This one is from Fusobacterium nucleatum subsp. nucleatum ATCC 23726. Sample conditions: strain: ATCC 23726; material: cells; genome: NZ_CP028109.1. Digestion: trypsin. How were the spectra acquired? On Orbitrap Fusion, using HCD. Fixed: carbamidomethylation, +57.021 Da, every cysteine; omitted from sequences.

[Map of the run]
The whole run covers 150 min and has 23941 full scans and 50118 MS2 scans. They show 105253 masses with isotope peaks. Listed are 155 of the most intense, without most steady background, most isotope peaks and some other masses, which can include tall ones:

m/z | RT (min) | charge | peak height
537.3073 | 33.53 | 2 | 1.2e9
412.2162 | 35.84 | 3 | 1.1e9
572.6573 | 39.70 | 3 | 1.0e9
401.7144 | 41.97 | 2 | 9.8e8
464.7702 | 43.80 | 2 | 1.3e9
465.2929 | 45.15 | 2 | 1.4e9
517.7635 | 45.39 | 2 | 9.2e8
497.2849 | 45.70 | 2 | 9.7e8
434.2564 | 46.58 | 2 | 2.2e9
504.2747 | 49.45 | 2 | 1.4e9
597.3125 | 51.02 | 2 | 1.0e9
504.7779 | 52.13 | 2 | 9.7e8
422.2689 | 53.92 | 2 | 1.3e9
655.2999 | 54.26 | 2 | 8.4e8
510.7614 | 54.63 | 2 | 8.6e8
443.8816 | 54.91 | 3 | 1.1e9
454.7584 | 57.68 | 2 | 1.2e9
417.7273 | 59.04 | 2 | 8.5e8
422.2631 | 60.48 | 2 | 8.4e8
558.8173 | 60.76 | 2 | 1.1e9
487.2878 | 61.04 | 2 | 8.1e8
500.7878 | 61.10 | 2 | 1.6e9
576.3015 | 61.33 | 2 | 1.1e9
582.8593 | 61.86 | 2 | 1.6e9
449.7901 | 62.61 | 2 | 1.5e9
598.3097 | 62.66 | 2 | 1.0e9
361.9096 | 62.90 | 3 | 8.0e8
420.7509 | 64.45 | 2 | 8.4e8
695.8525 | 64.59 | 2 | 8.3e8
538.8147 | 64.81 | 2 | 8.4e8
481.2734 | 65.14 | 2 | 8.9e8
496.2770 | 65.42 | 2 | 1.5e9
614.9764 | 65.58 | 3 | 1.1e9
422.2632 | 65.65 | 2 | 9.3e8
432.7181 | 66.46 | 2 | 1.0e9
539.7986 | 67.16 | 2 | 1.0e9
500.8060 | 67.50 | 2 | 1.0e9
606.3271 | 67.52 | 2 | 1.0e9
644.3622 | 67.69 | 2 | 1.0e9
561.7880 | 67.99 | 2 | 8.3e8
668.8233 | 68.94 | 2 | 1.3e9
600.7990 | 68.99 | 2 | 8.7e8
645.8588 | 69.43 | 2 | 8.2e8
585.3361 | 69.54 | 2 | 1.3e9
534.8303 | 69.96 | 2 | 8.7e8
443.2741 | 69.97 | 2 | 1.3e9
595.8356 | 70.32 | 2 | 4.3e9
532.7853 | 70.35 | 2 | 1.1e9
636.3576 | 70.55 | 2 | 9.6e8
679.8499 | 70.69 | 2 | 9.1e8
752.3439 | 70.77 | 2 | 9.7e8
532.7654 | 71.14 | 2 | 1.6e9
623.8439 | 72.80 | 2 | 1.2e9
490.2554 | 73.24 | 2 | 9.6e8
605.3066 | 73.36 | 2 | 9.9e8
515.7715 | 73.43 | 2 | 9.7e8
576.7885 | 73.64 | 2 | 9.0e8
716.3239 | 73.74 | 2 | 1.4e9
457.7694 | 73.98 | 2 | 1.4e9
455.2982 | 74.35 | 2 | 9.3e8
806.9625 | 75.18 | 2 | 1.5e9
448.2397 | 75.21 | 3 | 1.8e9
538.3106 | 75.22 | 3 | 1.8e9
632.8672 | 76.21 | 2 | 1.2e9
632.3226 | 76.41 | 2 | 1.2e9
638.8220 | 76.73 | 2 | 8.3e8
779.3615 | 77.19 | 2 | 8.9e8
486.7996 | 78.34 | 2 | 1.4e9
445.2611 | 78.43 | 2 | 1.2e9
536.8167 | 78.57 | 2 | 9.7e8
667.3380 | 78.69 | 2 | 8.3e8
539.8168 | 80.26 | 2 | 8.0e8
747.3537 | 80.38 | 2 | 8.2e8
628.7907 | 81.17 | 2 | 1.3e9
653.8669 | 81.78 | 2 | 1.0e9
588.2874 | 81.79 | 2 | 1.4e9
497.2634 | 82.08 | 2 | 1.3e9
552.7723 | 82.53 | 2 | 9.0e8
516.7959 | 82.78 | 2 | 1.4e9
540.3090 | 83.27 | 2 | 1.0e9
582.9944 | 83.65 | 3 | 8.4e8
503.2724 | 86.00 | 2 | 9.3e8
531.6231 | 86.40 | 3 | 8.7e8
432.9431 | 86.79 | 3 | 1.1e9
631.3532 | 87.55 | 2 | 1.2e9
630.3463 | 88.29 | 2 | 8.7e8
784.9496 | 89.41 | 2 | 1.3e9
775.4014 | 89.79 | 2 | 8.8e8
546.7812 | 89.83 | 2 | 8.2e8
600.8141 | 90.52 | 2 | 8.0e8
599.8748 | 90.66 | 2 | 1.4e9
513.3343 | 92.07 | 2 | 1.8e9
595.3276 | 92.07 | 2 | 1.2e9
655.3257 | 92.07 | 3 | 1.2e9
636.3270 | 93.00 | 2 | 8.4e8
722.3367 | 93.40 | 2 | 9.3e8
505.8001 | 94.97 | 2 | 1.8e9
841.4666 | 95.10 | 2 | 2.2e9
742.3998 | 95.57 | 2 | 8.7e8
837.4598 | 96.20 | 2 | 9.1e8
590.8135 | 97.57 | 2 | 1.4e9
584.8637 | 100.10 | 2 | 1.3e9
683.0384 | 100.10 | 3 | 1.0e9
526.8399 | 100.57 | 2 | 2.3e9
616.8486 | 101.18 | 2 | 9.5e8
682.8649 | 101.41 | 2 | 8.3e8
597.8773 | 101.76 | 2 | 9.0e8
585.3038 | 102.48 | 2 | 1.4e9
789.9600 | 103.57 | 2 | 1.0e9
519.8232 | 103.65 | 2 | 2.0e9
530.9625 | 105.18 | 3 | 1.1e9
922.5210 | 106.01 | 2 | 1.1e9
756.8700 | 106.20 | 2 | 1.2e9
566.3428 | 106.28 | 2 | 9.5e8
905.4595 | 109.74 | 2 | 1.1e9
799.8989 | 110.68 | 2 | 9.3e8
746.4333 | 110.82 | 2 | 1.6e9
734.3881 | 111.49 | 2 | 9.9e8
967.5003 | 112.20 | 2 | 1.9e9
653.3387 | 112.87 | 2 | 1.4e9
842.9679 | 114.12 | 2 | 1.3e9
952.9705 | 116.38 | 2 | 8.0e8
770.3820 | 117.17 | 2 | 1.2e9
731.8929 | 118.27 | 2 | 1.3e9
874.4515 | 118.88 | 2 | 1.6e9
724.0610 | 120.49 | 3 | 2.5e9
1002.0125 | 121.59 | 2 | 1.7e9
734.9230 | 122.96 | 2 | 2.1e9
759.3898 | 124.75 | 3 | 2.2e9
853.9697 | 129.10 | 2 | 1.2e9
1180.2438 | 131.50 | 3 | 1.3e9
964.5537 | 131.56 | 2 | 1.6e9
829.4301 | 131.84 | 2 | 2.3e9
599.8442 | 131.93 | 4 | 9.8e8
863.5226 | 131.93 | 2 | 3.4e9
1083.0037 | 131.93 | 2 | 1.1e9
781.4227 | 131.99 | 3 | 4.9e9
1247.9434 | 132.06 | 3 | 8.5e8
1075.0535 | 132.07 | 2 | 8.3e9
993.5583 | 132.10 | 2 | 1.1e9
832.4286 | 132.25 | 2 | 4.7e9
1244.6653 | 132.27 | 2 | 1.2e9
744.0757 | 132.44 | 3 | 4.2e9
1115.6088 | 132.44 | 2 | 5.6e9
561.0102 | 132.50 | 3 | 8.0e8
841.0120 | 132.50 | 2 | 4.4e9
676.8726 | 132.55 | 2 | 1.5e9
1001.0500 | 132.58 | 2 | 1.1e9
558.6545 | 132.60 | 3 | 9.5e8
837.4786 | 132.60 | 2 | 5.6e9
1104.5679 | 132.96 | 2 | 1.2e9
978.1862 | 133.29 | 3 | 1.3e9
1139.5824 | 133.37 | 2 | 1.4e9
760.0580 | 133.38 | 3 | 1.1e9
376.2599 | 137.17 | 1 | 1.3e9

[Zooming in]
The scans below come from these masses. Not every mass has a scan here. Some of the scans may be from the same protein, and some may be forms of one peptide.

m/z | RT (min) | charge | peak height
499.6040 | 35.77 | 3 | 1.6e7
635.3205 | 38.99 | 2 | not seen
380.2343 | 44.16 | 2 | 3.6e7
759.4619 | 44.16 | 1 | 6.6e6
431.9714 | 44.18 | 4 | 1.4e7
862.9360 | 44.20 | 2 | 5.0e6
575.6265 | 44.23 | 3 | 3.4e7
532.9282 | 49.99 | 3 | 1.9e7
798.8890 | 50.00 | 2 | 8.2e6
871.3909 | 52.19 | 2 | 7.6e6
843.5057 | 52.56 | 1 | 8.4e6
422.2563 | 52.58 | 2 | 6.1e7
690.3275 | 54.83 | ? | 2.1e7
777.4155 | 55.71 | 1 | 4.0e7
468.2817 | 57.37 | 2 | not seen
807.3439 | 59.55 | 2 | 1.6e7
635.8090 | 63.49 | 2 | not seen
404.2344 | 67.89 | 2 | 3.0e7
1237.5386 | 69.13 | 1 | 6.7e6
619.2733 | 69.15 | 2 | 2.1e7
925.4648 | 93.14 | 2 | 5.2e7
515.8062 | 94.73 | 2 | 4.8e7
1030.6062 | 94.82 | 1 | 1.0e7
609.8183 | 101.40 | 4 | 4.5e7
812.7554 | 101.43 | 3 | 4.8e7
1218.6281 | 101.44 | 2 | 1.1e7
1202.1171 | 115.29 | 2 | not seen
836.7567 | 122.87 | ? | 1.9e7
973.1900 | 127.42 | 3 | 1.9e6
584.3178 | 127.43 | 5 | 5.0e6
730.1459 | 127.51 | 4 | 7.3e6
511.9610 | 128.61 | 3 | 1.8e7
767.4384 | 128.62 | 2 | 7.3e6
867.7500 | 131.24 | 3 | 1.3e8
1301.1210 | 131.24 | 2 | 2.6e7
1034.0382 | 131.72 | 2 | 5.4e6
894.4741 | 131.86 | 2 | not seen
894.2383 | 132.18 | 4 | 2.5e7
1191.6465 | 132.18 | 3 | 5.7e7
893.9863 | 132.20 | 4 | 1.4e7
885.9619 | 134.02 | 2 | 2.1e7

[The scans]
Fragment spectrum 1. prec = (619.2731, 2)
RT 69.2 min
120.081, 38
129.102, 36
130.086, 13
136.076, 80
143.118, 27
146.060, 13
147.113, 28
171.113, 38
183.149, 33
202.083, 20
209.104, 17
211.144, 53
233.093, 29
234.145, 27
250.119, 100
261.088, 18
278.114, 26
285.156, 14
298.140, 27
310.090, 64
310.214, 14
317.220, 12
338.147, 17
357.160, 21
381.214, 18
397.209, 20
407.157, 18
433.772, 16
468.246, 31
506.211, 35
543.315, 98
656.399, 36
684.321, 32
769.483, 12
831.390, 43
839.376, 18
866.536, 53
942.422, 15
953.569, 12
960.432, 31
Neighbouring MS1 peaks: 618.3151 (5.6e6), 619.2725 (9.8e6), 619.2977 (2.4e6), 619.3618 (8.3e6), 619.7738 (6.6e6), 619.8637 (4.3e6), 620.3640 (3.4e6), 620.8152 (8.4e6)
Explained peaks: 250.119 (a2), 136.076 (immonium Y), 831.390 (y7), 120.081 (immonium F), 129.102 (y1-18), 684.321 (y6), 960.432 (y8), 468.246 (y4), 147.113 (y1), 234.145 (y2), 278.114 (b2), 381.214 (y3), 261.088 (b2-17), 407.157 (b3), 942.422 (y8-18), 130.086 (y1-17)
Match: NYEFSESFSK - firm
Probable second peptide in the scan: VANSPILPEAVK/2 at m/z 619.36, with 171.113 (b2), 285.156 (b3), 317.220 (y3), 543.315 (y5), 656.399 (y6), 769.483 (y7), 866.536 (y8), 953.569 (y9)

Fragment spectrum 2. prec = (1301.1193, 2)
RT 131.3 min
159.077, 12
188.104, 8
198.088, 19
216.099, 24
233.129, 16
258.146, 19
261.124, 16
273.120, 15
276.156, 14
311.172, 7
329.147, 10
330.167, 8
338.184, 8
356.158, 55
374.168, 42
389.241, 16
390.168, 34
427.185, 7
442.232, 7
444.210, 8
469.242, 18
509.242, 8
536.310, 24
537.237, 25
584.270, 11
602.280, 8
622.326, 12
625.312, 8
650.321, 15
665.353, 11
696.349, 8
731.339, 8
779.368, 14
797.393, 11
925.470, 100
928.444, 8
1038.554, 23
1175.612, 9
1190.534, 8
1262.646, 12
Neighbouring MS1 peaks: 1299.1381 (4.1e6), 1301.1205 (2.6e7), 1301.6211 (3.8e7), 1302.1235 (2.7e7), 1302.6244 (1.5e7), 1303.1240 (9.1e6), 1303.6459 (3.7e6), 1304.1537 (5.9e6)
Explained peaks: 925.470 (y7), 356.158 (b4-18), 374.168 (b4), 390.168 (internal PYE), 537.237 (internal PYEF), 216.099 (internal NT), 536.310 (y4), 1038.554 (y8), 198.088 (internal NT-18), 258.146 (y2-18), 469.242 (b5-18), 233.129 (internal PY-28), 261.124 (internal PY), 389.241 (y3), 273.120 (b3), 650.321 (internal PYEFL), 276.156 (y2), 779.368 (internal PYEFLE), 1262.646 (y10), 159.077 (b2), 584.270 (b6-18), 665.353 (y5), 1175.612 (y9), 602.280 (b6), 188.104 (internal NT-28), 338.184 (internal SHL), 444.210 (internal NTID), 731.339 (b7-18), 330.167 (internal TID)
Match: SANTIDFMTATWSHLPYEFLEK - firm

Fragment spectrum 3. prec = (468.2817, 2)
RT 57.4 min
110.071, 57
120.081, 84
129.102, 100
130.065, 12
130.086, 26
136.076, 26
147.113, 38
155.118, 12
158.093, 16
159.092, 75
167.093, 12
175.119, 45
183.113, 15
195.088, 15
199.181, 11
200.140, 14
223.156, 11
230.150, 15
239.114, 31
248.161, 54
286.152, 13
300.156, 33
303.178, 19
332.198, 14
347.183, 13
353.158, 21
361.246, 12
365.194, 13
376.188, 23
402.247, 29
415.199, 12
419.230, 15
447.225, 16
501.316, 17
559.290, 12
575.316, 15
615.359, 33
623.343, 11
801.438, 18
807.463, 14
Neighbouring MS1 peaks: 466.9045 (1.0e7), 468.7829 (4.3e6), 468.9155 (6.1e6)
Explained peaks: 129.102 (y1-18), 120.081 (immonium F), 248.161 (y2), 147.113 (y1), 300.156 (internal AID), 130.086 (y1-17), 376.188 (internal IDF), 447.225 (internal AIDF), 230.150 (y2-18), 183.113 (b2-17), 575.316 (b5), 200.140 (b2), 807.463 (y7), 361.246 (y3), 623.343 (y5)
Match: KAIDFITK - firm

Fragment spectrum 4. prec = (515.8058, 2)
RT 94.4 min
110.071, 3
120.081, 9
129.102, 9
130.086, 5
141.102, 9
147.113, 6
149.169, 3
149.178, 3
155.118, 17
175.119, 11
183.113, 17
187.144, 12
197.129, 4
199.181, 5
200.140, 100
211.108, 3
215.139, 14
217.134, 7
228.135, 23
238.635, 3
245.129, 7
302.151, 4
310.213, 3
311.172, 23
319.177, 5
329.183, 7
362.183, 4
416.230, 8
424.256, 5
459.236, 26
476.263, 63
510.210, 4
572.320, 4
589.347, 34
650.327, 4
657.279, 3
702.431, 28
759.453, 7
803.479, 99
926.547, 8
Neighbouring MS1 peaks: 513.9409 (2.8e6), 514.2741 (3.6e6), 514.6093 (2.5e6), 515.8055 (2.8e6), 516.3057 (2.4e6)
Explained peaks: 200.140 (a2), 803.479 (y7), 476.263 (y4), 589.347 (y5), 702.431 (y6), 459.236 (y4-17), 228.135 (b2), 311.172 (b3-18), 215.139 (internal IT), 187.144 (internal IT-28), 175.119 (y1), 120.081 (immonium F), 245.129 (internal PF), 329.183 (b3), 217.134 (internal PF-28), 424.256 (b4-18), 302.151 (internal PFG), 197.129 (internal IT-18), 362.183 (y3-17), 572.320 (y5-17), 211.108 (b2-17), 238.635 (y4^2)
Match: NITIIPFGR - firm

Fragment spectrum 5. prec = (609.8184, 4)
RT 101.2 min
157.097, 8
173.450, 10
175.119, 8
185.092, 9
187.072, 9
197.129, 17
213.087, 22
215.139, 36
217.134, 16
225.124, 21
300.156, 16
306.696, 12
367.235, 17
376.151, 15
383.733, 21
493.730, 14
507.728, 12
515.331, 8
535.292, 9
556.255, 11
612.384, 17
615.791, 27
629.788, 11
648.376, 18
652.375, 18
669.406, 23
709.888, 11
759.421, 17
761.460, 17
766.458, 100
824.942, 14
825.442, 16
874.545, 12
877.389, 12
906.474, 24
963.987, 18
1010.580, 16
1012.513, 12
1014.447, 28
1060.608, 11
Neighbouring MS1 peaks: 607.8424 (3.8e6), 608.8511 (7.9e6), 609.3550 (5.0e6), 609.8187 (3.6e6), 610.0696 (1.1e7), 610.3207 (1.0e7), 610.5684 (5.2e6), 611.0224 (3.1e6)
Explained peaks: 766.458 (y8), 215.139 (a2), 906.474 (y16^2), 669.406 (y7), 213.087 (internal PD), 225.124 (b2-18), 383.733 (y8^2), 652.375 (y12^2), 963.987 (y17^2), 759.421 (y14^2), 612.384 (y6), 300.156 (b3), 825.442 (y15^2 M+1), 1010.580 (y10), 376.151 (internal PDY), 824.942 (y15^2), 306.696 (y6^2), 1012.513 (y18^2), 709.888 (y13^2), 185.092 (internal PD-28), 515.331 (y5), 175.119 (y1)
Match: ELGIPDYMVDRHPFPGPGLGIR - firm
Probable second peptide in the scan: GVGELLLM(+15.99)QIK/2 at m/z 608.85, with 157.097 (b2), 535.292 (y4), 648.376 (y5), 761.460 (y6), 874.545 (y7), 1060.608 (y9)

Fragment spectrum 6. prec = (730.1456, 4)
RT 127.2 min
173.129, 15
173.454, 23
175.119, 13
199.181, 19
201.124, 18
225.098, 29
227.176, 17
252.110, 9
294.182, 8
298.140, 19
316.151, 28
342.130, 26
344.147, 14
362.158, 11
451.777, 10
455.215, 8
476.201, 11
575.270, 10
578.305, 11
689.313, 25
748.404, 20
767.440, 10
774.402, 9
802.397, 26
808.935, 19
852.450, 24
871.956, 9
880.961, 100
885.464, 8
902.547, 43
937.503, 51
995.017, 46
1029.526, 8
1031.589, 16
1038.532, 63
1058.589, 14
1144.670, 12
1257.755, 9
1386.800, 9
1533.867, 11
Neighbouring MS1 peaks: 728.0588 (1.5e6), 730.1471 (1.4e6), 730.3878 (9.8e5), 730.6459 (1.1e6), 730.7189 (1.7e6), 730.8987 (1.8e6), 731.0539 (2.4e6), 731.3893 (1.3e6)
Explained peaks: 902.547 (y7), 225.098 (b2), 342.130 (internal PED), 802.397 (b8), 689.313 (b7), 1031.589 (y8), 1058.589 (y17^2), 344.147 (b3-18), 1144.670 (y9), 1533.867 (y12), 362.158 (b3), 476.201 (b4), 451.777 (y7^2), 767.440 (y12^2), 575.270 (b5), 1257.755 (y10), 774.402 (a8), 1386.800 (y11), 294.182 (y2), 455.215 (internal LPED)
Match: SHHNVGGLPEDLKFELLEPLRELFK - firm

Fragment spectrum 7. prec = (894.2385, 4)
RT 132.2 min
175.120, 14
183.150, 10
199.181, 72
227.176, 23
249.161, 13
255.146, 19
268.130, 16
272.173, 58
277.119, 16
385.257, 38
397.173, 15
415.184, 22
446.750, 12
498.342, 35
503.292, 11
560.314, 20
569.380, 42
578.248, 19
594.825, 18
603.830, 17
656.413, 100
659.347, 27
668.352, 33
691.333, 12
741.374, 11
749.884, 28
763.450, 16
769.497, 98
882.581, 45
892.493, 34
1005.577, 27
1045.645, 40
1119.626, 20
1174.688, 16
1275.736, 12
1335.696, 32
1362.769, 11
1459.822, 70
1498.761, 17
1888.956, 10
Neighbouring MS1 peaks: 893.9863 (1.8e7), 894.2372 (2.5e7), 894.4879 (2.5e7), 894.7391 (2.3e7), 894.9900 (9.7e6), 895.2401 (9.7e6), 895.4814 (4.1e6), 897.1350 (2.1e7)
Explained peaks: 656.413 (y6), 769.497 (y7), 199.181 (a2), 1459.822 (y13), 272.173 (y2), 882.581 (y8), 569.380 (y5), 1045.645 (y9), 385.257 (y3), 498.342 (y4), 227.176 (b2), 415.184 (internal EPST), 578.248 (internal PSTEY), 255.146 (y2-17), 277.119 (internal FE), 1174.688 (y10), 175.120 (y1), 1275.736 (y11), 691.333 (internal PSTEYI), 1362.769 (y12)
Match: IIPIARPEVELNSEYIFEPSTEYILSALLPR isolated at M+1 - good

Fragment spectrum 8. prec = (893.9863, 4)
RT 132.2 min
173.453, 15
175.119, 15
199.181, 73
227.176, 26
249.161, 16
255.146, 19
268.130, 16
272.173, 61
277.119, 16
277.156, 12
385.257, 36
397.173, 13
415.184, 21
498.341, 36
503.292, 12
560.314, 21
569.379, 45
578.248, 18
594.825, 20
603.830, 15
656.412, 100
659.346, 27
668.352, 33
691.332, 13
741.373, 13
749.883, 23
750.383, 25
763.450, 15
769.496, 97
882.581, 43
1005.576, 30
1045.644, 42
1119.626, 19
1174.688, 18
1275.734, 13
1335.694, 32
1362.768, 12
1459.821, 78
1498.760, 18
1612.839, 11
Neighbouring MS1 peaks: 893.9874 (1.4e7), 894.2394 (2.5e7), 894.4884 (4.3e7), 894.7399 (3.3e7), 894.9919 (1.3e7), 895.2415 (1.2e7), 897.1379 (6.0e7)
Explained peaks: 656.412 (y6), 769.496 (y7), 1459.821 (y13), 199.181 (a2), 272.173 (y2), 569.379 (y5), 882.581 (y8), 1045.644 (y9), 498.341 (y4), 385.257 (y3), 227.176 (b2), 415.184 (internal EPST), 255.146 (y2-17), 578.248 (internal PSTEY), 1174.688 (y10), 277.119 (internal FE), 249.161 (internal YI-28), 175.119 (y1), 691.332 (internal PSTEYI), 1275.734 (y11), 277.156 (internal YI), 1362.768 (y12)
Match: IIPIARPEVELNSEYIFEPSTEYILSALLPR - good

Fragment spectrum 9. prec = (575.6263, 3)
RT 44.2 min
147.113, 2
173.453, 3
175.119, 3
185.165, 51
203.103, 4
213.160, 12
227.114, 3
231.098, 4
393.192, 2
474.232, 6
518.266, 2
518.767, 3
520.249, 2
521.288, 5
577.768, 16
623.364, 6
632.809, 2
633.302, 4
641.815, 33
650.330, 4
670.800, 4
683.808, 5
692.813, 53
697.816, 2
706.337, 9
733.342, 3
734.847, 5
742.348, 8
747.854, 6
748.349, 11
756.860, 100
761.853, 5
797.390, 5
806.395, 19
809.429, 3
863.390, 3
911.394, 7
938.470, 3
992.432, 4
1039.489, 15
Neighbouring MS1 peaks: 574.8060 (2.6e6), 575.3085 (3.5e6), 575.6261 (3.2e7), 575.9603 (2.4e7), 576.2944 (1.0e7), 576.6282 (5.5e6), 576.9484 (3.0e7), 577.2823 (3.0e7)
Explained peaks: 756.860 (y12^2), 185.165 (a2), 641.815 (y10^2), 806.395 (y13^2), 1039.489 (y8), 213.160 (b2), 748.349 (y12-17^2), 706.337 (y11^2), 474.232 (internal TESR), 747.854 (y12-18^2), 521.288 (y4), 797.390 (y13-18^2), 203.103 (internal TE-28), 231.098 (internal TE), 650.330 (y5), 633.302 (y5-17), 520.249 (y8^2), 632.809 (y10-18^2), 147.113 (y1)
Match: LVTESRPYEESMRK - firm

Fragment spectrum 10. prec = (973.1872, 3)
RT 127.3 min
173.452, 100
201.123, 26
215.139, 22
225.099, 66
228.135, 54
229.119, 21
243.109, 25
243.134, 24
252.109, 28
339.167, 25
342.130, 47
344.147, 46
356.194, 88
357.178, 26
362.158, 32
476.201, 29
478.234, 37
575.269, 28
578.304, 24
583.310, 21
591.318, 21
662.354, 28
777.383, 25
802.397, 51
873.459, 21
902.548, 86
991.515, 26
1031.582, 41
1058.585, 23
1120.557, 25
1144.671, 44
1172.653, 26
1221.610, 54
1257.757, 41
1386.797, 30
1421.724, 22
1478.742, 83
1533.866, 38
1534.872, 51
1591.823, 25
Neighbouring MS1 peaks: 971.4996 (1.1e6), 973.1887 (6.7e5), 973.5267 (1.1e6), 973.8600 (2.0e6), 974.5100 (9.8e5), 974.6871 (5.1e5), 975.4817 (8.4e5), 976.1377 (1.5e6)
Same neutral mass as scan 6, in a different charge state and at about the same time. Recurring here: that scan's b8, y7, y8, y9, y10, y11, y12 and y17^2.
Explained peaks: 902.548 (y7), 225.099 (b2), 228.135 (internal GGL), 802.397 (b8), 1534.872 (y12 M+1), 342.130 (internal PED), 344.147 (b3-18), 1144.671 (y9), 1031.582 (y8), 1257.757 (y10), 1533.866 (y12), 362.158 (b3), 1386.797 (y11), 476.201 (b4), 575.269 (b5), 1058.585 (y17^2), 583.310 (internal PEDLK)
Match: SHHNVGGLPEDLKFELLEPLRELFK - good

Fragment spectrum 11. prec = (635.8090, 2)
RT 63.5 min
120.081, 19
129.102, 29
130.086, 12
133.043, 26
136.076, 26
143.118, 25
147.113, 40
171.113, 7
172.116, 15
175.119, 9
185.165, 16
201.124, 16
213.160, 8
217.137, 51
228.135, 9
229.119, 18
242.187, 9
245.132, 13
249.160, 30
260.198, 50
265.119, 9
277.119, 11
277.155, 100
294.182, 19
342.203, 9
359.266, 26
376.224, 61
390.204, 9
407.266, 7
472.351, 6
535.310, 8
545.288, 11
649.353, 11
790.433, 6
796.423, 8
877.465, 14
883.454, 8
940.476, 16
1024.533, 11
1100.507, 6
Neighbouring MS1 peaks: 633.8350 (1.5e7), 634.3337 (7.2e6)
Explained peaks: 260.198 (y2), 147.113 (y1), 129.102 (y1-18), 133.043 (immonium C(cam)), 143.118 (a2), 120.081 (immonium F), 940.476 (y9), 130.086 (y1-17), 649.353 (y6), 242.187 (y2-18), 390.204 (y7-17^2), 796.423 (y7), 535.310 (y5), 883.454 (y8), 171.113 (b2), 1100.507 (y10)
Match: GLCGSFNSSTLK - firm

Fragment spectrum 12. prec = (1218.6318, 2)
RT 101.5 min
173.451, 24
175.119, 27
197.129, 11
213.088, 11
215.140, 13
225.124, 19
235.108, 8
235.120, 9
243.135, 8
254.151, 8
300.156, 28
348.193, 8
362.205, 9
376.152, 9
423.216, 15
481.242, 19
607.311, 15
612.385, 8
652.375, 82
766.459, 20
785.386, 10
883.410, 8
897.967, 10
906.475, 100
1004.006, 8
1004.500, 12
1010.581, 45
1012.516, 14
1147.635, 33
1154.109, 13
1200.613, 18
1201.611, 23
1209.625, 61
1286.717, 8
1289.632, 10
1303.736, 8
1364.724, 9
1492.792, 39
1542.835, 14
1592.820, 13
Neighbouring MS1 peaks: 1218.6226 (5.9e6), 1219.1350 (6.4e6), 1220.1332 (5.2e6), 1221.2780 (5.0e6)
Same neutral mass as scan 5, in a different charge state and at about the same time. Recurring here: that scan's b3, y1, y6, y8, y10, y12^2, y16^2 and y18^2.
Explained peaks: 906.475 (y16^2), 652.375 (y12^2), 1209.625 (precursor-18^2), 1010.581 (y10), 1147.635 (y11), 300.156 (b3), 175.119 (y1), 766.459 (y8), 225.124 (b2-18), 607.311 (b6-18), 1012.516 (y18^2), 1154.109 (y21^2), 215.140 (a2), 1004.500 (y18-17^2 M+1), 213.088 (internal PD), 1289.632 (b11), 897.967 (y16-17^2), 235.120 (internal HP), 376.152 (internal PDY), 1286.717 (y12-17), 1303.736 (y12), 1004.006 (y18-17^2), 243.135 (b2), 612.385 (y6)
Match: ELGIPDYMVDRHPFPGPGLGIR - firm

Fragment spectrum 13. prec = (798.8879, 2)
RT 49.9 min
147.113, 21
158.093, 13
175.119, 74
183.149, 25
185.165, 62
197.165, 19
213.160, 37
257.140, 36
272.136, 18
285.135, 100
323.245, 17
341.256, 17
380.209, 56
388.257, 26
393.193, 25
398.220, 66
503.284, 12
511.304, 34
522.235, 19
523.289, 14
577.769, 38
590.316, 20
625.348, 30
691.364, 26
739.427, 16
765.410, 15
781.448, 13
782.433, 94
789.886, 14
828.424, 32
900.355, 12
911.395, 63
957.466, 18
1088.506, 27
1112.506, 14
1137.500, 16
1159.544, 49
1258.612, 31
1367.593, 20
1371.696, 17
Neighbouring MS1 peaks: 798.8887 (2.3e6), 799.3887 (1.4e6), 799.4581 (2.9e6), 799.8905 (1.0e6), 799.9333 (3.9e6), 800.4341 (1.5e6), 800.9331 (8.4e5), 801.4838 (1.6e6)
Compared with scan 9, this peptide measures about 128.10 Da lighter. The peaks in common include scan 9's b2. Moved by the same mass, divided by the ion's charge: scan 9's y4 to 393.193 (y3 here), y5 to 522.235 (y4 here), y8 to 911.395 (y7 here), y10^2 to 577.769 (y9^2 here).
Explained peaks: 175.119 (y1), 911.395 (y7), 185.165 (a2), 577.769 (y9^2), 213.160 (b2), 393.193 (y3), 1367.593 (y11-17), 522.235 (y4), 1137.500 (y9-17), 789.886 (precursor-18^2), 158.093 (y1-17)
Match: LVTESRPYEESMR - firm

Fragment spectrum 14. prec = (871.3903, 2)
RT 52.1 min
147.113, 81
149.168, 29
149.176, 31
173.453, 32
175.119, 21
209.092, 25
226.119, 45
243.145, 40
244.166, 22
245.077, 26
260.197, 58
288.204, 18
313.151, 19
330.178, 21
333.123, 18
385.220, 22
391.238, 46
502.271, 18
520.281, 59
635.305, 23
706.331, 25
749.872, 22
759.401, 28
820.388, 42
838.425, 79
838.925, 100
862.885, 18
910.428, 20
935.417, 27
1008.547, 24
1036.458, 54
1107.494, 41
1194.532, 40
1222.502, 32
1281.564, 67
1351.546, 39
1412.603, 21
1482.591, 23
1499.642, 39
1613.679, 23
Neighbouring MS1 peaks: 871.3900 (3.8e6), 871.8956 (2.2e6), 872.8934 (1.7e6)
Explained peaks: 147.113 (y1), 1281.564 (y12), 520.281 (y4), 260.197 (y2), 1036.458 (y9), 391.238 (y3), 226.119 (b2-17), 820.388 (y7), 243.145 (b2), 1194.532 (y11), 1351.546 (b13), 1499.642 (y14), 1222.502 (b12), 935.417 (y8), 245.077 (internal DE), 1482.591 (b14), 635.305 (y5), 1613.679 (y15), 330.178 (b3), 1412.603 (y13), 313.151 (b3-17), 502.271 (y4-18), 862.885 (precursor-17^2), 333.123 (internal NSM)
Match: KNSMSSATDNADEMIK - firm

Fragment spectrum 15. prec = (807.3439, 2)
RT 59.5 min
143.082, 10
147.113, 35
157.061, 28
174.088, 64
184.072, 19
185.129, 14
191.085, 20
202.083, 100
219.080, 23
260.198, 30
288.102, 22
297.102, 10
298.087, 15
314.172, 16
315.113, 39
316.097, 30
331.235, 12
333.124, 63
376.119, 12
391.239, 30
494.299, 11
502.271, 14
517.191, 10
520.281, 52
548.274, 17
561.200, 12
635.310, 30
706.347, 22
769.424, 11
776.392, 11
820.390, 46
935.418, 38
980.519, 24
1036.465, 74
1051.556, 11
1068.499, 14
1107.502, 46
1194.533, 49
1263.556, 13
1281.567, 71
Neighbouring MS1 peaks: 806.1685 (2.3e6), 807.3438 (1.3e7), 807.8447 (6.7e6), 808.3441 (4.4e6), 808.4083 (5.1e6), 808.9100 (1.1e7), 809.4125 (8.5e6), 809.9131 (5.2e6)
Relative to scan 14, this peptide measures about 128.09 Da lighter. The peaks in common include that scan's y3, y4, y5, y7, y8, y9, y11 and y12. Shifted by that mass: that scan's b3 to 202.083 (b2 here).
Explained peaks: 202.083 (b2), 1036.465 (y9), 1281.567 (y12), 174.088 (a2), 333.124 (b3), 520.281 (y4), 1194.533 (y11), 1107.502 (y10), 820.390 (y7), 315.113 (b3-18), 935.418 (y8), 147.113 (y1), 260.198 (y2), 316.097 (b3-17), 635.310 (y5), 391.239 (y3), 219.080 (internal SM), 706.347 (y6), 191.085 (internal SM-28), 184.072 (b2-18), 502.271 (y4-18), 1263.556 (y12-18), 376.119 (internal DEM), 561.200 (b6-17)
Match: NSMSSATDNADEMIK - firm

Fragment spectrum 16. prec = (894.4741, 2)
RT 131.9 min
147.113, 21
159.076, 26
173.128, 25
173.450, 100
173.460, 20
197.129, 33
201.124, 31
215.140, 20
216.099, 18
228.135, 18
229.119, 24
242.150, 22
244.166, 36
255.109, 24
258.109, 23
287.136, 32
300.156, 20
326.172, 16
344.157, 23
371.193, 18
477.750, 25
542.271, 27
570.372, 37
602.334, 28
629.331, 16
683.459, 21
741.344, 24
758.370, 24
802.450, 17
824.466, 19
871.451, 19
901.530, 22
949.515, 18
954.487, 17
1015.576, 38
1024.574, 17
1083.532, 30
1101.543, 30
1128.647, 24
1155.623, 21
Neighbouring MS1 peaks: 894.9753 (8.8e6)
Explained peaks: 287.136 (b3), 1101.543 (b10), 1083.532 (b10-18), 741.344 (b7-17), 758.370 (b7), 871.451 (b8), 216.099 (b2), 954.487 (b9-18), 629.331 (b6)
Match: QSAITQEITEIVGGASAL - good
Probable second peptide in the scan: AAVEGLDALFSIVQMPK/2 at m/z 894.98, with 147.113 (y1), 242.150 (b3), 244.166 (y2), 371.193 (b4), 602.334 (y5), 802.450 (y7), 949.515 (y8)

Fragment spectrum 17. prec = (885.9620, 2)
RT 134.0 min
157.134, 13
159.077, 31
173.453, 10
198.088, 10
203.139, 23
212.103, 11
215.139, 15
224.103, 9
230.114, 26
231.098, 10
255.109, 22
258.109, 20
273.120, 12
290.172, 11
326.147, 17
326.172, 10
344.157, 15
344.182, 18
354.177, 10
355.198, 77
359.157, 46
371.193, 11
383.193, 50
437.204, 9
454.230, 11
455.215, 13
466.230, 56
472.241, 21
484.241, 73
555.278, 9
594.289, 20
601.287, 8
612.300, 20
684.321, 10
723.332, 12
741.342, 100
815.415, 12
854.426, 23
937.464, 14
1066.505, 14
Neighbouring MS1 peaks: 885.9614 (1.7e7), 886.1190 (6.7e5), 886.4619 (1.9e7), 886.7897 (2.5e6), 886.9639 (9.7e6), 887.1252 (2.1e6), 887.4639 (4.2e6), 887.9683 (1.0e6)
Compared with scan 16, the neutral mass is about 17.02 Da lighter. Shifted by that mass: that scan's b6 to 612.300, b7 to 741.342, b8 to 854.426.
Explained peaks: 741.342 (b7), 355.198 (a4), 484.241 (b5), 466.230 (b5-18), 383.193 (b4), 359.157 (internal TQE), 159.077 (internal SA), 230.114 (internal TQ), 203.139 (y2), 854.426 (b8), 472.241 (internal ITQE), 612.300 (b6), 258.109 (internal QE), 594.289 (b6-18), 344.182 (internal EIT), 215.139 (internal IT), 937.464 (b9-18), 1066.505 (b10-18), 273.120 (internal GGAS), 723.332 (b7-18), 212.103 (internal TQ-18), 371.193 (internal QEI), 290.172 (y3), 231.098 (internal TE), 326.172 (internal EIT-18)
Match: (-17.03)-QSAITQEITEIVGGASAL - good

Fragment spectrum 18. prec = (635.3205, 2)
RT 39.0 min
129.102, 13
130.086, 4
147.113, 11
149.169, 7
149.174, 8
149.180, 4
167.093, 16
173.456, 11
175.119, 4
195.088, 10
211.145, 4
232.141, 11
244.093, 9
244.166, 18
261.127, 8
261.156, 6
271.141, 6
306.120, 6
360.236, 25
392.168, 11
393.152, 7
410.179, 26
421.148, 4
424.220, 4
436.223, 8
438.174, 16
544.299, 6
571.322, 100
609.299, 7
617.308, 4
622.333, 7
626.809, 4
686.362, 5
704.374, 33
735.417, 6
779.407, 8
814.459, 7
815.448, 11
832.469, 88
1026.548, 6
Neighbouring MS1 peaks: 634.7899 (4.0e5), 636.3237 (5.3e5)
Explained peaks: 832.469 (y7), 410.179 (a4), 360.236 (y3), 438.174 (b4), 129.102 (y1-18), 147.113 (y1), 815.448 (y7-17), 244.093 (b2), 622.333 (y5), 814.459 (y7-18), 735.417 (y6), 1026.548 (y9), 686.362 (internal PLFDGR), 130.086 (y1-17), 421.148 (b4-17), 626.809 (precursor-17^2)
Match: NEGHPLFDGRK - firm

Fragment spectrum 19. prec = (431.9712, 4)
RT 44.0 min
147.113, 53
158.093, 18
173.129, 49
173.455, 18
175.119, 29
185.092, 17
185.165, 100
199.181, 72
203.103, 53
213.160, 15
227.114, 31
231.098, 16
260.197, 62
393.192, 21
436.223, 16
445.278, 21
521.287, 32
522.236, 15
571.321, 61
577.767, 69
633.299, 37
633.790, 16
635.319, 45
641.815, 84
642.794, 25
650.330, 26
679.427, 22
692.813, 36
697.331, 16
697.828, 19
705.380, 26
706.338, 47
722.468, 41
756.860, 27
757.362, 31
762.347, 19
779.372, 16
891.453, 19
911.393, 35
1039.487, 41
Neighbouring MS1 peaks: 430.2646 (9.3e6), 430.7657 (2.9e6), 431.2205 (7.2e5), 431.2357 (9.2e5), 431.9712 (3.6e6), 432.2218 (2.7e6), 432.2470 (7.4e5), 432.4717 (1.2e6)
The same neutral mass as scan 9, at another charge and at about the same time. Recurring here: that scan's b2, y1, y4, y5, y8, y10^2, y11^2 and y12^2.
Explained peaks: 185.165 (a2), 641.815 (y10^2), 147.113 (y1), 706.338 (y11^2), 1039.487 (y8), 633.299 (y5-17), 521.287 (y4), 757.362 (y12^2 M+1), 756.860 (y12^2), 650.330 (y5), 697.828 (y11-17^2), 762.347 (y6-17), 779.372 (y6), 697.331 (y11-18^2), 213.160 (b2)
Match: LVTESRPYEESMRK - firm

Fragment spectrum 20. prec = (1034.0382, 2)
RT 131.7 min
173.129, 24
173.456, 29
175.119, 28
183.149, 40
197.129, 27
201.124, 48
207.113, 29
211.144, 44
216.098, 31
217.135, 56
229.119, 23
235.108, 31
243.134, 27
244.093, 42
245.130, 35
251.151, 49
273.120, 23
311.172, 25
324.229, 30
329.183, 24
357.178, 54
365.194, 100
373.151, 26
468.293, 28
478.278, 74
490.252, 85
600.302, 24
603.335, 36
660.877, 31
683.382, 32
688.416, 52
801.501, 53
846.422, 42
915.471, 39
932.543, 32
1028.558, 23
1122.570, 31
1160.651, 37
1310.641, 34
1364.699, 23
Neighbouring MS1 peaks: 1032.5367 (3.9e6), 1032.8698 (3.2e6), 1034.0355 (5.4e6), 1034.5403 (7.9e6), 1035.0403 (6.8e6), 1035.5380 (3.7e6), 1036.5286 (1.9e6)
Explained peaks: 490.252 (y4), 357.178 (internal LGGE), 201.124 (b2), 846.422 (y8), 244.093 (internal GGE), 603.335 (y5), 1122.570 (y10), 311.172 (b3-18), 173.129 (a2), 329.183 (b3), 229.119 (y2-18), 273.120 (internal SQG), 1364.699 (y12)
Match: LSQGFGLLEYLGGEIKDEV - good
Probable second peptide in the scan: IHNIPLIMIDIPFSNTVDTPEEKVDYLIGQFDHAIK/4 at m/z 1034.79, with 251.151 (b2), 365.194 (b3), 468.293 (y4), 478.278 (b4), 688.416 (b6), 801.501 (b7), 915.471 (y8), 932.543 (b8), 1028.558 (y9), 1160.651 (b10)

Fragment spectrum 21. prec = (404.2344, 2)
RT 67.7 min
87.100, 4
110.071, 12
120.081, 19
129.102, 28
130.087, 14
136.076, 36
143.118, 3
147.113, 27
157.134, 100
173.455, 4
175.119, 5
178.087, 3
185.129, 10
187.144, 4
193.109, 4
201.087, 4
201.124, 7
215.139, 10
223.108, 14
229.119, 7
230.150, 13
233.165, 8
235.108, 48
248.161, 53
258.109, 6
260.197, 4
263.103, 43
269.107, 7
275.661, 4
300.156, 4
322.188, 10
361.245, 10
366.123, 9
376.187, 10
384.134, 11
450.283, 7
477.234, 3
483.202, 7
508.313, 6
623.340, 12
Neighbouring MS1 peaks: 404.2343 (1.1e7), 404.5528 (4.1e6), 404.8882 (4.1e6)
Against scan 3, the neutral mass is about 128.09 Da lighter. Shared peaks include scan 3's y1, y2, y3 and y5.
Explained peaks: 157.134 (a2), 248.161 (y2), 235.108 (internal DF-28), 263.103 (internal DF), 129.102 (y1-18), 147.113 (y1), 120.081 (immonium F), 130.087 (y1-17), 230.150 (y2-18), 623.340 (y5), 185.129 (b2), 361.245 (y3), 376.187 (internal IDF), 215.139 (internal IT), 229.119 (internal ID), 201.124 (internal ID-28), 508.313 (y4), 300.156 (b3), 187.144 (internal IT-28), 477.234 (internal DFIT)
Match: AIDFITK - firm

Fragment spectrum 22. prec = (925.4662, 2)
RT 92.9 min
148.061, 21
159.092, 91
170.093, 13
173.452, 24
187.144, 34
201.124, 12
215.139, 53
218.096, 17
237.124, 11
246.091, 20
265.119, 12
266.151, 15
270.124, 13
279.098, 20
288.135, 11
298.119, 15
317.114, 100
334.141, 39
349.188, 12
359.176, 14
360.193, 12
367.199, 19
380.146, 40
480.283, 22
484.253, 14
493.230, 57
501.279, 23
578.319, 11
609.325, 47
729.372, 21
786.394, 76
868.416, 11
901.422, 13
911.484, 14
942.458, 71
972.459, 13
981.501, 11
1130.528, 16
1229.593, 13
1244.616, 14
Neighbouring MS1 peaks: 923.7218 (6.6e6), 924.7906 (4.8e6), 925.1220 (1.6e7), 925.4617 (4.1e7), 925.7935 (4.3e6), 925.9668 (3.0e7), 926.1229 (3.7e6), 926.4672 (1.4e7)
Explained peaks: 159.092 (immonium W), 942.458 (y8), 493.230 (b4), 215.139 (b2), 609.325 (internal PPATIE), 380.146 (internal TYD), 334.141 (y2), 187.144 (a2), 480.283 (internal PPATI), 148.061 (y1), 367.199 (internal PPAT), 266.151 (internal PPA), 1244.616 (y11), 360.193 (b3-18)
Match: LTYDISSKPPATIEWE - good

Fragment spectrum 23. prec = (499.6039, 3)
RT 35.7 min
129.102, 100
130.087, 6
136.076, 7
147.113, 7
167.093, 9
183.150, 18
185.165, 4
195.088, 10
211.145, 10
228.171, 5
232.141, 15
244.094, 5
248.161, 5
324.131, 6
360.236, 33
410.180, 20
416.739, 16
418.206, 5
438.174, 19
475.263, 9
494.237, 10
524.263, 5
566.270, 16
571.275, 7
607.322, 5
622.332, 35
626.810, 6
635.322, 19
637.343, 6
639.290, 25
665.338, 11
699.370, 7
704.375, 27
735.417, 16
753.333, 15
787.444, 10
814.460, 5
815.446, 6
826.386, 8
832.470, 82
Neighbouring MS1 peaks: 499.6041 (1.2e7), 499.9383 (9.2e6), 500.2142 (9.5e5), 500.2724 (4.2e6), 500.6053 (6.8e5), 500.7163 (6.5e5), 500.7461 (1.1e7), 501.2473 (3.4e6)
Relative to scan 18, the neutral mass is about 227.16 Da heavier. Recurring here: that scan's y1, y3, y5, y6 and y7. Moved by the same mass: scan 18's b4 to 665.338 (b6 here).
Explained peaks: 129.102 (y1-18), 832.470 (y7), 622.332 (y5), 360.236 (y3), 635.322 (y11^2), 438.174 (internal NEGH), 735.417 (y6), 416.739 (y7^2), 665.338 (b6), 211.145 (b2-17), 195.088 (internal GH), 167.093 (internal GH-28), 475.263 (y4), 699.370 (y12^2), 147.113 (y1), 815.446 (y7-17), 637.343 (a6), 324.131 (internal EGH), 130.087 (y1-17), 626.810 (y11-17^2), 814.460 (y7-18), 244.094 (internal NE), 228.171 (b2)
Match: VKNEGHPLFDGRK - firm

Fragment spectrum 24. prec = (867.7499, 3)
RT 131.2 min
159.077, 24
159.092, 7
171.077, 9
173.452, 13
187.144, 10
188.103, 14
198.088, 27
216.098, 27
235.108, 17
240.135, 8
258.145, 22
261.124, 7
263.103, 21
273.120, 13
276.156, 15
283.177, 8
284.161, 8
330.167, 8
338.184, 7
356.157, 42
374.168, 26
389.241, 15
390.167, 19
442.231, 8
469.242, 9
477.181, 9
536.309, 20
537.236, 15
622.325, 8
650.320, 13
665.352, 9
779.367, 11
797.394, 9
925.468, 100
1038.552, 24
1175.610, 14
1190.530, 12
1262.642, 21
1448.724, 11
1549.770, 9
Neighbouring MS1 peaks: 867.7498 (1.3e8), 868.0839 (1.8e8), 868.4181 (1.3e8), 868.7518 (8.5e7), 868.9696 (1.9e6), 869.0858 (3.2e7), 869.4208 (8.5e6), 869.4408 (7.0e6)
The same neutral mass as scan 2, in a different charge state and at about the same time. The peaks in common include that scan's y2, y3, y4, y5, y7, y8, y9 and y10.
Explained peaks: 925.468 (y7), 356.157 (b4-18), 198.088 (internal NT-18), 216.098 (internal NT), 374.168 (b4), 159.077 (b2), 1038.552 (y8), 258.145 (y2-18), 1262.642 (y10), 263.103 (internal DF), 536.309 (y4), 390.167 (internal PYE), 235.108 (internal DF-28), 276.156 (y2), 537.236 (internal PYEF), 389.241 (y3), 188.103 (internal NT-28), 1175.610 (y9), 650.320 (internal PYEFL), 273.120 (b3), 779.367 (internal PYEFLE), 1448.724 (y11), 469.242 (b5-18), 1549.770 (y12), 665.352 (y5), 330.167 (internal TID), 159.092 (immonium W), 261.124 (internal PY), 338.184 (internal SHL)
Match: SANTIDFMTATWSHLPYEFLEK - firm

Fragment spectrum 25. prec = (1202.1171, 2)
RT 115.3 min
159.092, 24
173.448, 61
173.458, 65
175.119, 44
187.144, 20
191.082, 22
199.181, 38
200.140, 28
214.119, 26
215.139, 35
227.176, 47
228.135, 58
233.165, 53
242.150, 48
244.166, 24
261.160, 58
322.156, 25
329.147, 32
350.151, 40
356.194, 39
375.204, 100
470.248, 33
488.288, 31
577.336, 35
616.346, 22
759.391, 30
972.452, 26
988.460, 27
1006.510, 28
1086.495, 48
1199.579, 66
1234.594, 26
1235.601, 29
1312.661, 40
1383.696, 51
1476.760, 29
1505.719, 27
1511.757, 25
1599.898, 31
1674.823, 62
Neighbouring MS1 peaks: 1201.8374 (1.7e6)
Explained peaks: 375.204 (b3), 1199.579 (y11), 1674.823 (y15), 228.135 (internal IN), 261.160 (b2), 233.165 (a2), 1383.696 (y13), 1086.495 (y10), 242.150 (internal LQ), 227.176 (internal IL), 175.119 (y1), 1312.661 (y12), 356.194 (internal NLQ), 199.181 (internal IL-28), 470.248 (y4), 488.288 (b4), 200.140 (internal IN-28), 1006.510 (y18-17^2), 972.452 (y9), 1511.757 (y14), 616.346 (b5)
Match: FINLQIYQAILNNTASEHSAR - good

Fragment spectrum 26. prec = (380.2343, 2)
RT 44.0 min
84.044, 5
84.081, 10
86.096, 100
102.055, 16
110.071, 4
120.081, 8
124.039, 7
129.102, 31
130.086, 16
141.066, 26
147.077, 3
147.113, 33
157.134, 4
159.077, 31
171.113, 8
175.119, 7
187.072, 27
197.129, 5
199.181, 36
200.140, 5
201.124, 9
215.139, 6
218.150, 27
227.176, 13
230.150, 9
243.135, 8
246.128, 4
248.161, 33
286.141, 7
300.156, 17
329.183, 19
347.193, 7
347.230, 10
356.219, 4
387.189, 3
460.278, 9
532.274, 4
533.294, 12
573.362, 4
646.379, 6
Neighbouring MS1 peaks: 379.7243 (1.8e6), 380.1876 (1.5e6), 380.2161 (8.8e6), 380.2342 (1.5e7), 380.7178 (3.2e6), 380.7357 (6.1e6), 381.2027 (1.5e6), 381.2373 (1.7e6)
Explained peaks: 86.096 (immonium L/I), 199.181 (a2), 147.113 (y1), 248.161 (y2), 159.077 (internal GE-28), 129.102 (y1-18), 187.072 (internal GE), 300.156 (internal LGE), 130.086 (y1-17), 102.055 (immonium E), 227.176 (b2), 533.294 (y5), 84.081 (immonium K-17), 347.230 (y3), 201.124 (internal VT), 230.150 (y2-18), 171.113 (internal LG), 286.141 (internal GEV), 646.379 (y6), 84.044 (immonium E-18), 387.189 (internal GEVT)
Match: ILGEVTK - good

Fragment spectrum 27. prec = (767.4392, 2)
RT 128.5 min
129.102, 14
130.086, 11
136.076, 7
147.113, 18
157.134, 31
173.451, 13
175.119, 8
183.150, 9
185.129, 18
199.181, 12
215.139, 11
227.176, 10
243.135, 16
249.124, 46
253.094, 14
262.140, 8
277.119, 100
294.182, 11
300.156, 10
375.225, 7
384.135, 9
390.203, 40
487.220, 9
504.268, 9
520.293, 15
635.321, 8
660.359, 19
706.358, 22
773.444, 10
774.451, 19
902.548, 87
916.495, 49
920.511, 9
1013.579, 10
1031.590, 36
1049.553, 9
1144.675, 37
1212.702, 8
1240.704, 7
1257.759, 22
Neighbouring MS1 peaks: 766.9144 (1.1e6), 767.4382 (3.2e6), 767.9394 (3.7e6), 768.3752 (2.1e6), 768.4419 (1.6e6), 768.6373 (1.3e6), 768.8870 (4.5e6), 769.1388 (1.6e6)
Relative to scan 10, this peptide measures about 1383.68 Da lighter. Recurring here: that scan's y7, y8, y9 and y10.
Explained peaks: 277.119 (b2), 902.548 (y7), 249.124 (a2), 390.203 (b3), 1144.675 (y9), 1031.590 (y8), 1257.759 (y10), 147.113 (y1), 243.135 (internal EL), 129.102 (y1-18), 199.181 (internal LL-28), 130.086 (y1-17), 294.182 (y2), 215.139 (internal EL-28), 227.176 (internal LL), 1013.579 (y8-18), 1212.702 (a10), 1240.704 (b10)
Match: FELLEPLRELFK - firm

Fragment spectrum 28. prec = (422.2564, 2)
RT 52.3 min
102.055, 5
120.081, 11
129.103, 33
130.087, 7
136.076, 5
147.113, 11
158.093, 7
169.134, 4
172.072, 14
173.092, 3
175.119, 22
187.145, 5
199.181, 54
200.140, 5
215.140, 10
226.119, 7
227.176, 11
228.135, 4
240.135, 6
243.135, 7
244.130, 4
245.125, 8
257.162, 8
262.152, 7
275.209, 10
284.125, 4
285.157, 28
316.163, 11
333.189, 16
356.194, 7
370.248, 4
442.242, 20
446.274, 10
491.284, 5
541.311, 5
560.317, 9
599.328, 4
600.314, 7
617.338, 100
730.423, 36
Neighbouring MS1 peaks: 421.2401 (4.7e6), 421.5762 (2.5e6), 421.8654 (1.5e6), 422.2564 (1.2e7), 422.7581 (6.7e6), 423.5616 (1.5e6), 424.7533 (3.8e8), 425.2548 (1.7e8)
Explained peaks: 617.338 (y6), 199.181 (a2), 730.423 (y7), 285.157 (internal LGN), 175.119 (y1), 333.189 (y3), 172.072 (internal GN), 316.163 (y3-17), 227.176 (b2), 446.274 (y4), 560.317 (y5), 245.125 (y2-17), 158.093 (y1-17), 600.314 (y6-17), 356.194 (internal GNIA), 262.152 (y2), 200.140 (internal NI-28), 599.328 (y6-18), 228.135 (internal NI)
Match: ILGNIASR - firm

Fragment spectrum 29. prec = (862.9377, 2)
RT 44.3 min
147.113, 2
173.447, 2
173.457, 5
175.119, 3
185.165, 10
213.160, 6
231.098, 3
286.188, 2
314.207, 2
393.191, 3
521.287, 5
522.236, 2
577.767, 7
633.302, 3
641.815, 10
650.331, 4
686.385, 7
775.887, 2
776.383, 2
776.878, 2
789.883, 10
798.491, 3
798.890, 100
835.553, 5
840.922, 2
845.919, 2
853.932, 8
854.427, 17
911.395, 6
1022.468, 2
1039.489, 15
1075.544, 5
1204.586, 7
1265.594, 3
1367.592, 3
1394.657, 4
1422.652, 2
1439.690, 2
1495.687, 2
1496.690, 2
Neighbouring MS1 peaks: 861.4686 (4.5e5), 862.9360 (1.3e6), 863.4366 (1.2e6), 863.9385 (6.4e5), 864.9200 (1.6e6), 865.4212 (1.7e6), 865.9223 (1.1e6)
Same neutral mass as scan 9, in a different charge state and at about the same time. Shared peaks include that scan's b2, y1, y4, y5, y8 and y10^2.
Explained peaks: 854.427 (precursor-17^2), 1039.489 (y8), 789.883 (b13^2), 185.165 (a2), 641.815 (y10^2), 853.932 (precursor-18^2), 686.385 (b6), 1204.586 (b10), 213.160 (b2), 1075.544 (b9), 521.287 (y4), 650.331 (y5), 1394.657 (a12), 231.098 (internal TE), 633.302 (y5-17), 1265.594 (y10-17), 1496.690 (y12-17 M+1), 1495.687 (y12-17), 1422.652 (b12), 286.188 (y2-17), 314.207 (b3), 147.113 (y1), 1022.468 (y8-17)
Match: LVTESRPYEESMRK - firm

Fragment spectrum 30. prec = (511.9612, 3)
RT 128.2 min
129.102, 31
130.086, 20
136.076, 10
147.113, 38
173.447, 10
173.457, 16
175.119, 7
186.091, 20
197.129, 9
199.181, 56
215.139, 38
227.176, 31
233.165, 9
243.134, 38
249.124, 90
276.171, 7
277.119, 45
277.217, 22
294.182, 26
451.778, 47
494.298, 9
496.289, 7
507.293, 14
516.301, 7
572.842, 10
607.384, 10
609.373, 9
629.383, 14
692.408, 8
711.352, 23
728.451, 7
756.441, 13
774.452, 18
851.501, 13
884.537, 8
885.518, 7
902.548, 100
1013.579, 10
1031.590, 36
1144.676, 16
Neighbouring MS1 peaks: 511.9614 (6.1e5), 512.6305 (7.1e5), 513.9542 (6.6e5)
Same neutral mass as scan 27, at another charge and at about the same time. Recurring here: scan 27's b2, y1, y2, y7, y8 and y9.
Explained peaks: 902.548 (y7), 249.124 (a2), 199.181 (internal LL-28), 451.778 (y7^2), 277.119 (b2), 215.139 (internal EL-28), 147.113 (y1), 243.134 (internal EL), 1031.590 (y8), 129.102 (y1-18), 227.176 (internal LL), 294.182 (y2), 130.086 (y1-17), 1144.676 (y9), 507.293 (y8-18^2), 629.383 (y10^2), 756.441 (internal PLRELF), 1013.579 (y8-18), 572.842 (y9^2), 609.373 (internal PLREL), 692.408 (y5), 884.537 (y7-18), 516.301 (y8^2), 885.518 (y7-17), 496.289 (internal EPLR), 276.171 (y2-18)
Match: FELLEPLRELFK - firm

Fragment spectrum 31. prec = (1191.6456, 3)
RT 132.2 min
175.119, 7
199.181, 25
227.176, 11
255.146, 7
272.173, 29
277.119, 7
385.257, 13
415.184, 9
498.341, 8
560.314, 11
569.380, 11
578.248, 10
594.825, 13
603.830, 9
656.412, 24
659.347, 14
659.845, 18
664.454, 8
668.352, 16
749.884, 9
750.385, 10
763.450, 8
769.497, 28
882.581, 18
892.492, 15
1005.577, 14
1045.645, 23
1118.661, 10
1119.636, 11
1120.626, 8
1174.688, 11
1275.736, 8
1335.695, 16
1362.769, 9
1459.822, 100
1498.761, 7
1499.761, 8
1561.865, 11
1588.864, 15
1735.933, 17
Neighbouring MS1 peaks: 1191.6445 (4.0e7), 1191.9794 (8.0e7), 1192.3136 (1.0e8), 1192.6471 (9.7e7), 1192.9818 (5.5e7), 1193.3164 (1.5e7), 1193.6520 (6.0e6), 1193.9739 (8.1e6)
The same neutral mass as scan 8, at another charge and at about the same time. Shared peaks include that scan's y6, y7, y8, y9, y10, y11, y12 and y13.
Explained peaks: 1459.822 (y13), 272.173 (y2), 769.497 (y7), 199.181 (a2), 656.412 (y6), 1045.645 (y9), 882.581 (y8), 1735.933 (y15), 1588.864 (y14), 385.257 (y3), 1561.865 (b14), 569.380 (y5), 1174.688 (y10), 227.176 (b2), 1118.661 (b10), 578.248 (internal PSTEY), 415.184 (internal EPST), 1362.769 (y12), 1275.736 (y11), 498.341 (y4), 664.454 (b6), 277.119 (internal FE), 255.146 (y2-17), 175.119 (y1)
Match: IIPIARPEVELNSEYIFEPSTEYILSALLPR - firm

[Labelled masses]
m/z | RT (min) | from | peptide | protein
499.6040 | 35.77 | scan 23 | VKNEGHPLFDGRK | atpG
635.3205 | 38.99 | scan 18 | NEGHPLFDGRK | atpG
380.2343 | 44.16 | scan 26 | ILGEVTK | guaA
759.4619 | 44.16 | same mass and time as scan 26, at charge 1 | ILGEVTK | guaA
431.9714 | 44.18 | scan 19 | LVTESRPYEESMRK | atpG
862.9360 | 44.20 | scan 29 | LVTESRPYEESMRK | atpG
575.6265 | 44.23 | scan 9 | LVTESRPYEESMRK | atpG
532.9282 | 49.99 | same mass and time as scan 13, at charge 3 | LVTESRPYEESMR | atpG
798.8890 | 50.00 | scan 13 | LVTESRPYEESMR | atpG
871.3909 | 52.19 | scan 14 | KNSMSSATDNADEMIK | atpG
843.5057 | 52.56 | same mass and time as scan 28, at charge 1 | ILGNIASR | a variant or close relative of atpG
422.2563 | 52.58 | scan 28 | ILGNIASR | a variant or close relative of atpG
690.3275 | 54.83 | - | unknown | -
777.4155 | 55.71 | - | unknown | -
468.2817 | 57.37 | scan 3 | KAIDFITK | atpG
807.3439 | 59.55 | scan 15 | NSMSSATDNADEMIK | atpG
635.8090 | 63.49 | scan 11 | GLCGSFNSSTLK | atpG
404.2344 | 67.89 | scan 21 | AIDFITK | atpG
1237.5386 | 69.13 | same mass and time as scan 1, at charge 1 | NYEFSESFSK | atpG
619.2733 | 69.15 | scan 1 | NYEFSESFSK | atpG
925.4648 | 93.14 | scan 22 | LTYDISSKPPATIEWE | guaA
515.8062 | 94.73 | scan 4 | NITIIPFGR | atpG
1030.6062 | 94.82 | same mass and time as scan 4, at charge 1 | NITIIPFGR | atpG
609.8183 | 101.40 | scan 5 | ELGIPDYMVDRHPFPGPGLGIR | guaA
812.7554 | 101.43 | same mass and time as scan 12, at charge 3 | ELGIPDYMVDRHPFPGPGLGIR | guaA
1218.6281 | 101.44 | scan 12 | ELGIPDYMVDRHPFPGPGLGIR | guaA
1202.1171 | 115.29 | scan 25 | FINLQIYQAILNNTASEHSAR | atpG
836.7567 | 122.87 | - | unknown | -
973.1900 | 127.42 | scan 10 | SHHNVGGLPEDLKFELLEPLRELFK | guaA
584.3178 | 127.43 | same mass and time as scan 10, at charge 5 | SHHNVGGLPEDLKFELLEPLRELFK | guaA
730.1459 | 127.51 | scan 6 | SHHNVGGLPEDLKFELLEPLRELFK | guaA
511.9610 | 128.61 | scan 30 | FELLEPLRELFK | guaA
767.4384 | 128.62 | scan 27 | FELLEPLRELFK | guaA
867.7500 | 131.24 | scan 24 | SANTIDFMTATWSHLPYEFLEK | guaA
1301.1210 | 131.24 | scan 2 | SANTIDFMTATWSHLPYEFLEK | guaA
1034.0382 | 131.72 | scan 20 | LSQGFGLLEYLGGEIKDEV | cas6
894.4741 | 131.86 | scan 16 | QSAITQEITEIVGGASAL | atpG
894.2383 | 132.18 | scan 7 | IIPIARPEVELNSEYIFEPSTEYILSALLPR isolated at M+1 | a variant or close relative of atpG
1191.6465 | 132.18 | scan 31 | IIPIARPEVELNSEYIFEPSTEYILSALLPR | a variant or close relative of atpG
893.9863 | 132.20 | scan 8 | IIPIARPEVELNSEYIFEPSTEYILSALLPR | a variant or close relative of atpG
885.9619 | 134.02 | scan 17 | (-17.03)-QSAITQEITEIVGGASAL | atpG

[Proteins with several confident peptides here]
- Scans 1, 3, 4, 7, 8, 9, 11, 13, 14, 15, 16, 17, 18, 19, 21, 23, 25, 28, 29 and 31: 15 peptides of ATP synthase gamma chain (atpG, Q8RGE1) or of its close relatives.
- Scans 2, 5, 6, 10, 12, 22, 24, 26, 27 and 30: 6 peptides of GMP synthase [glutamine-hydrolyzing] (guaA, Q8RDR4). These scans cover residues 344-368, 377-405, 461-482 and 497-512 of its 512 residues.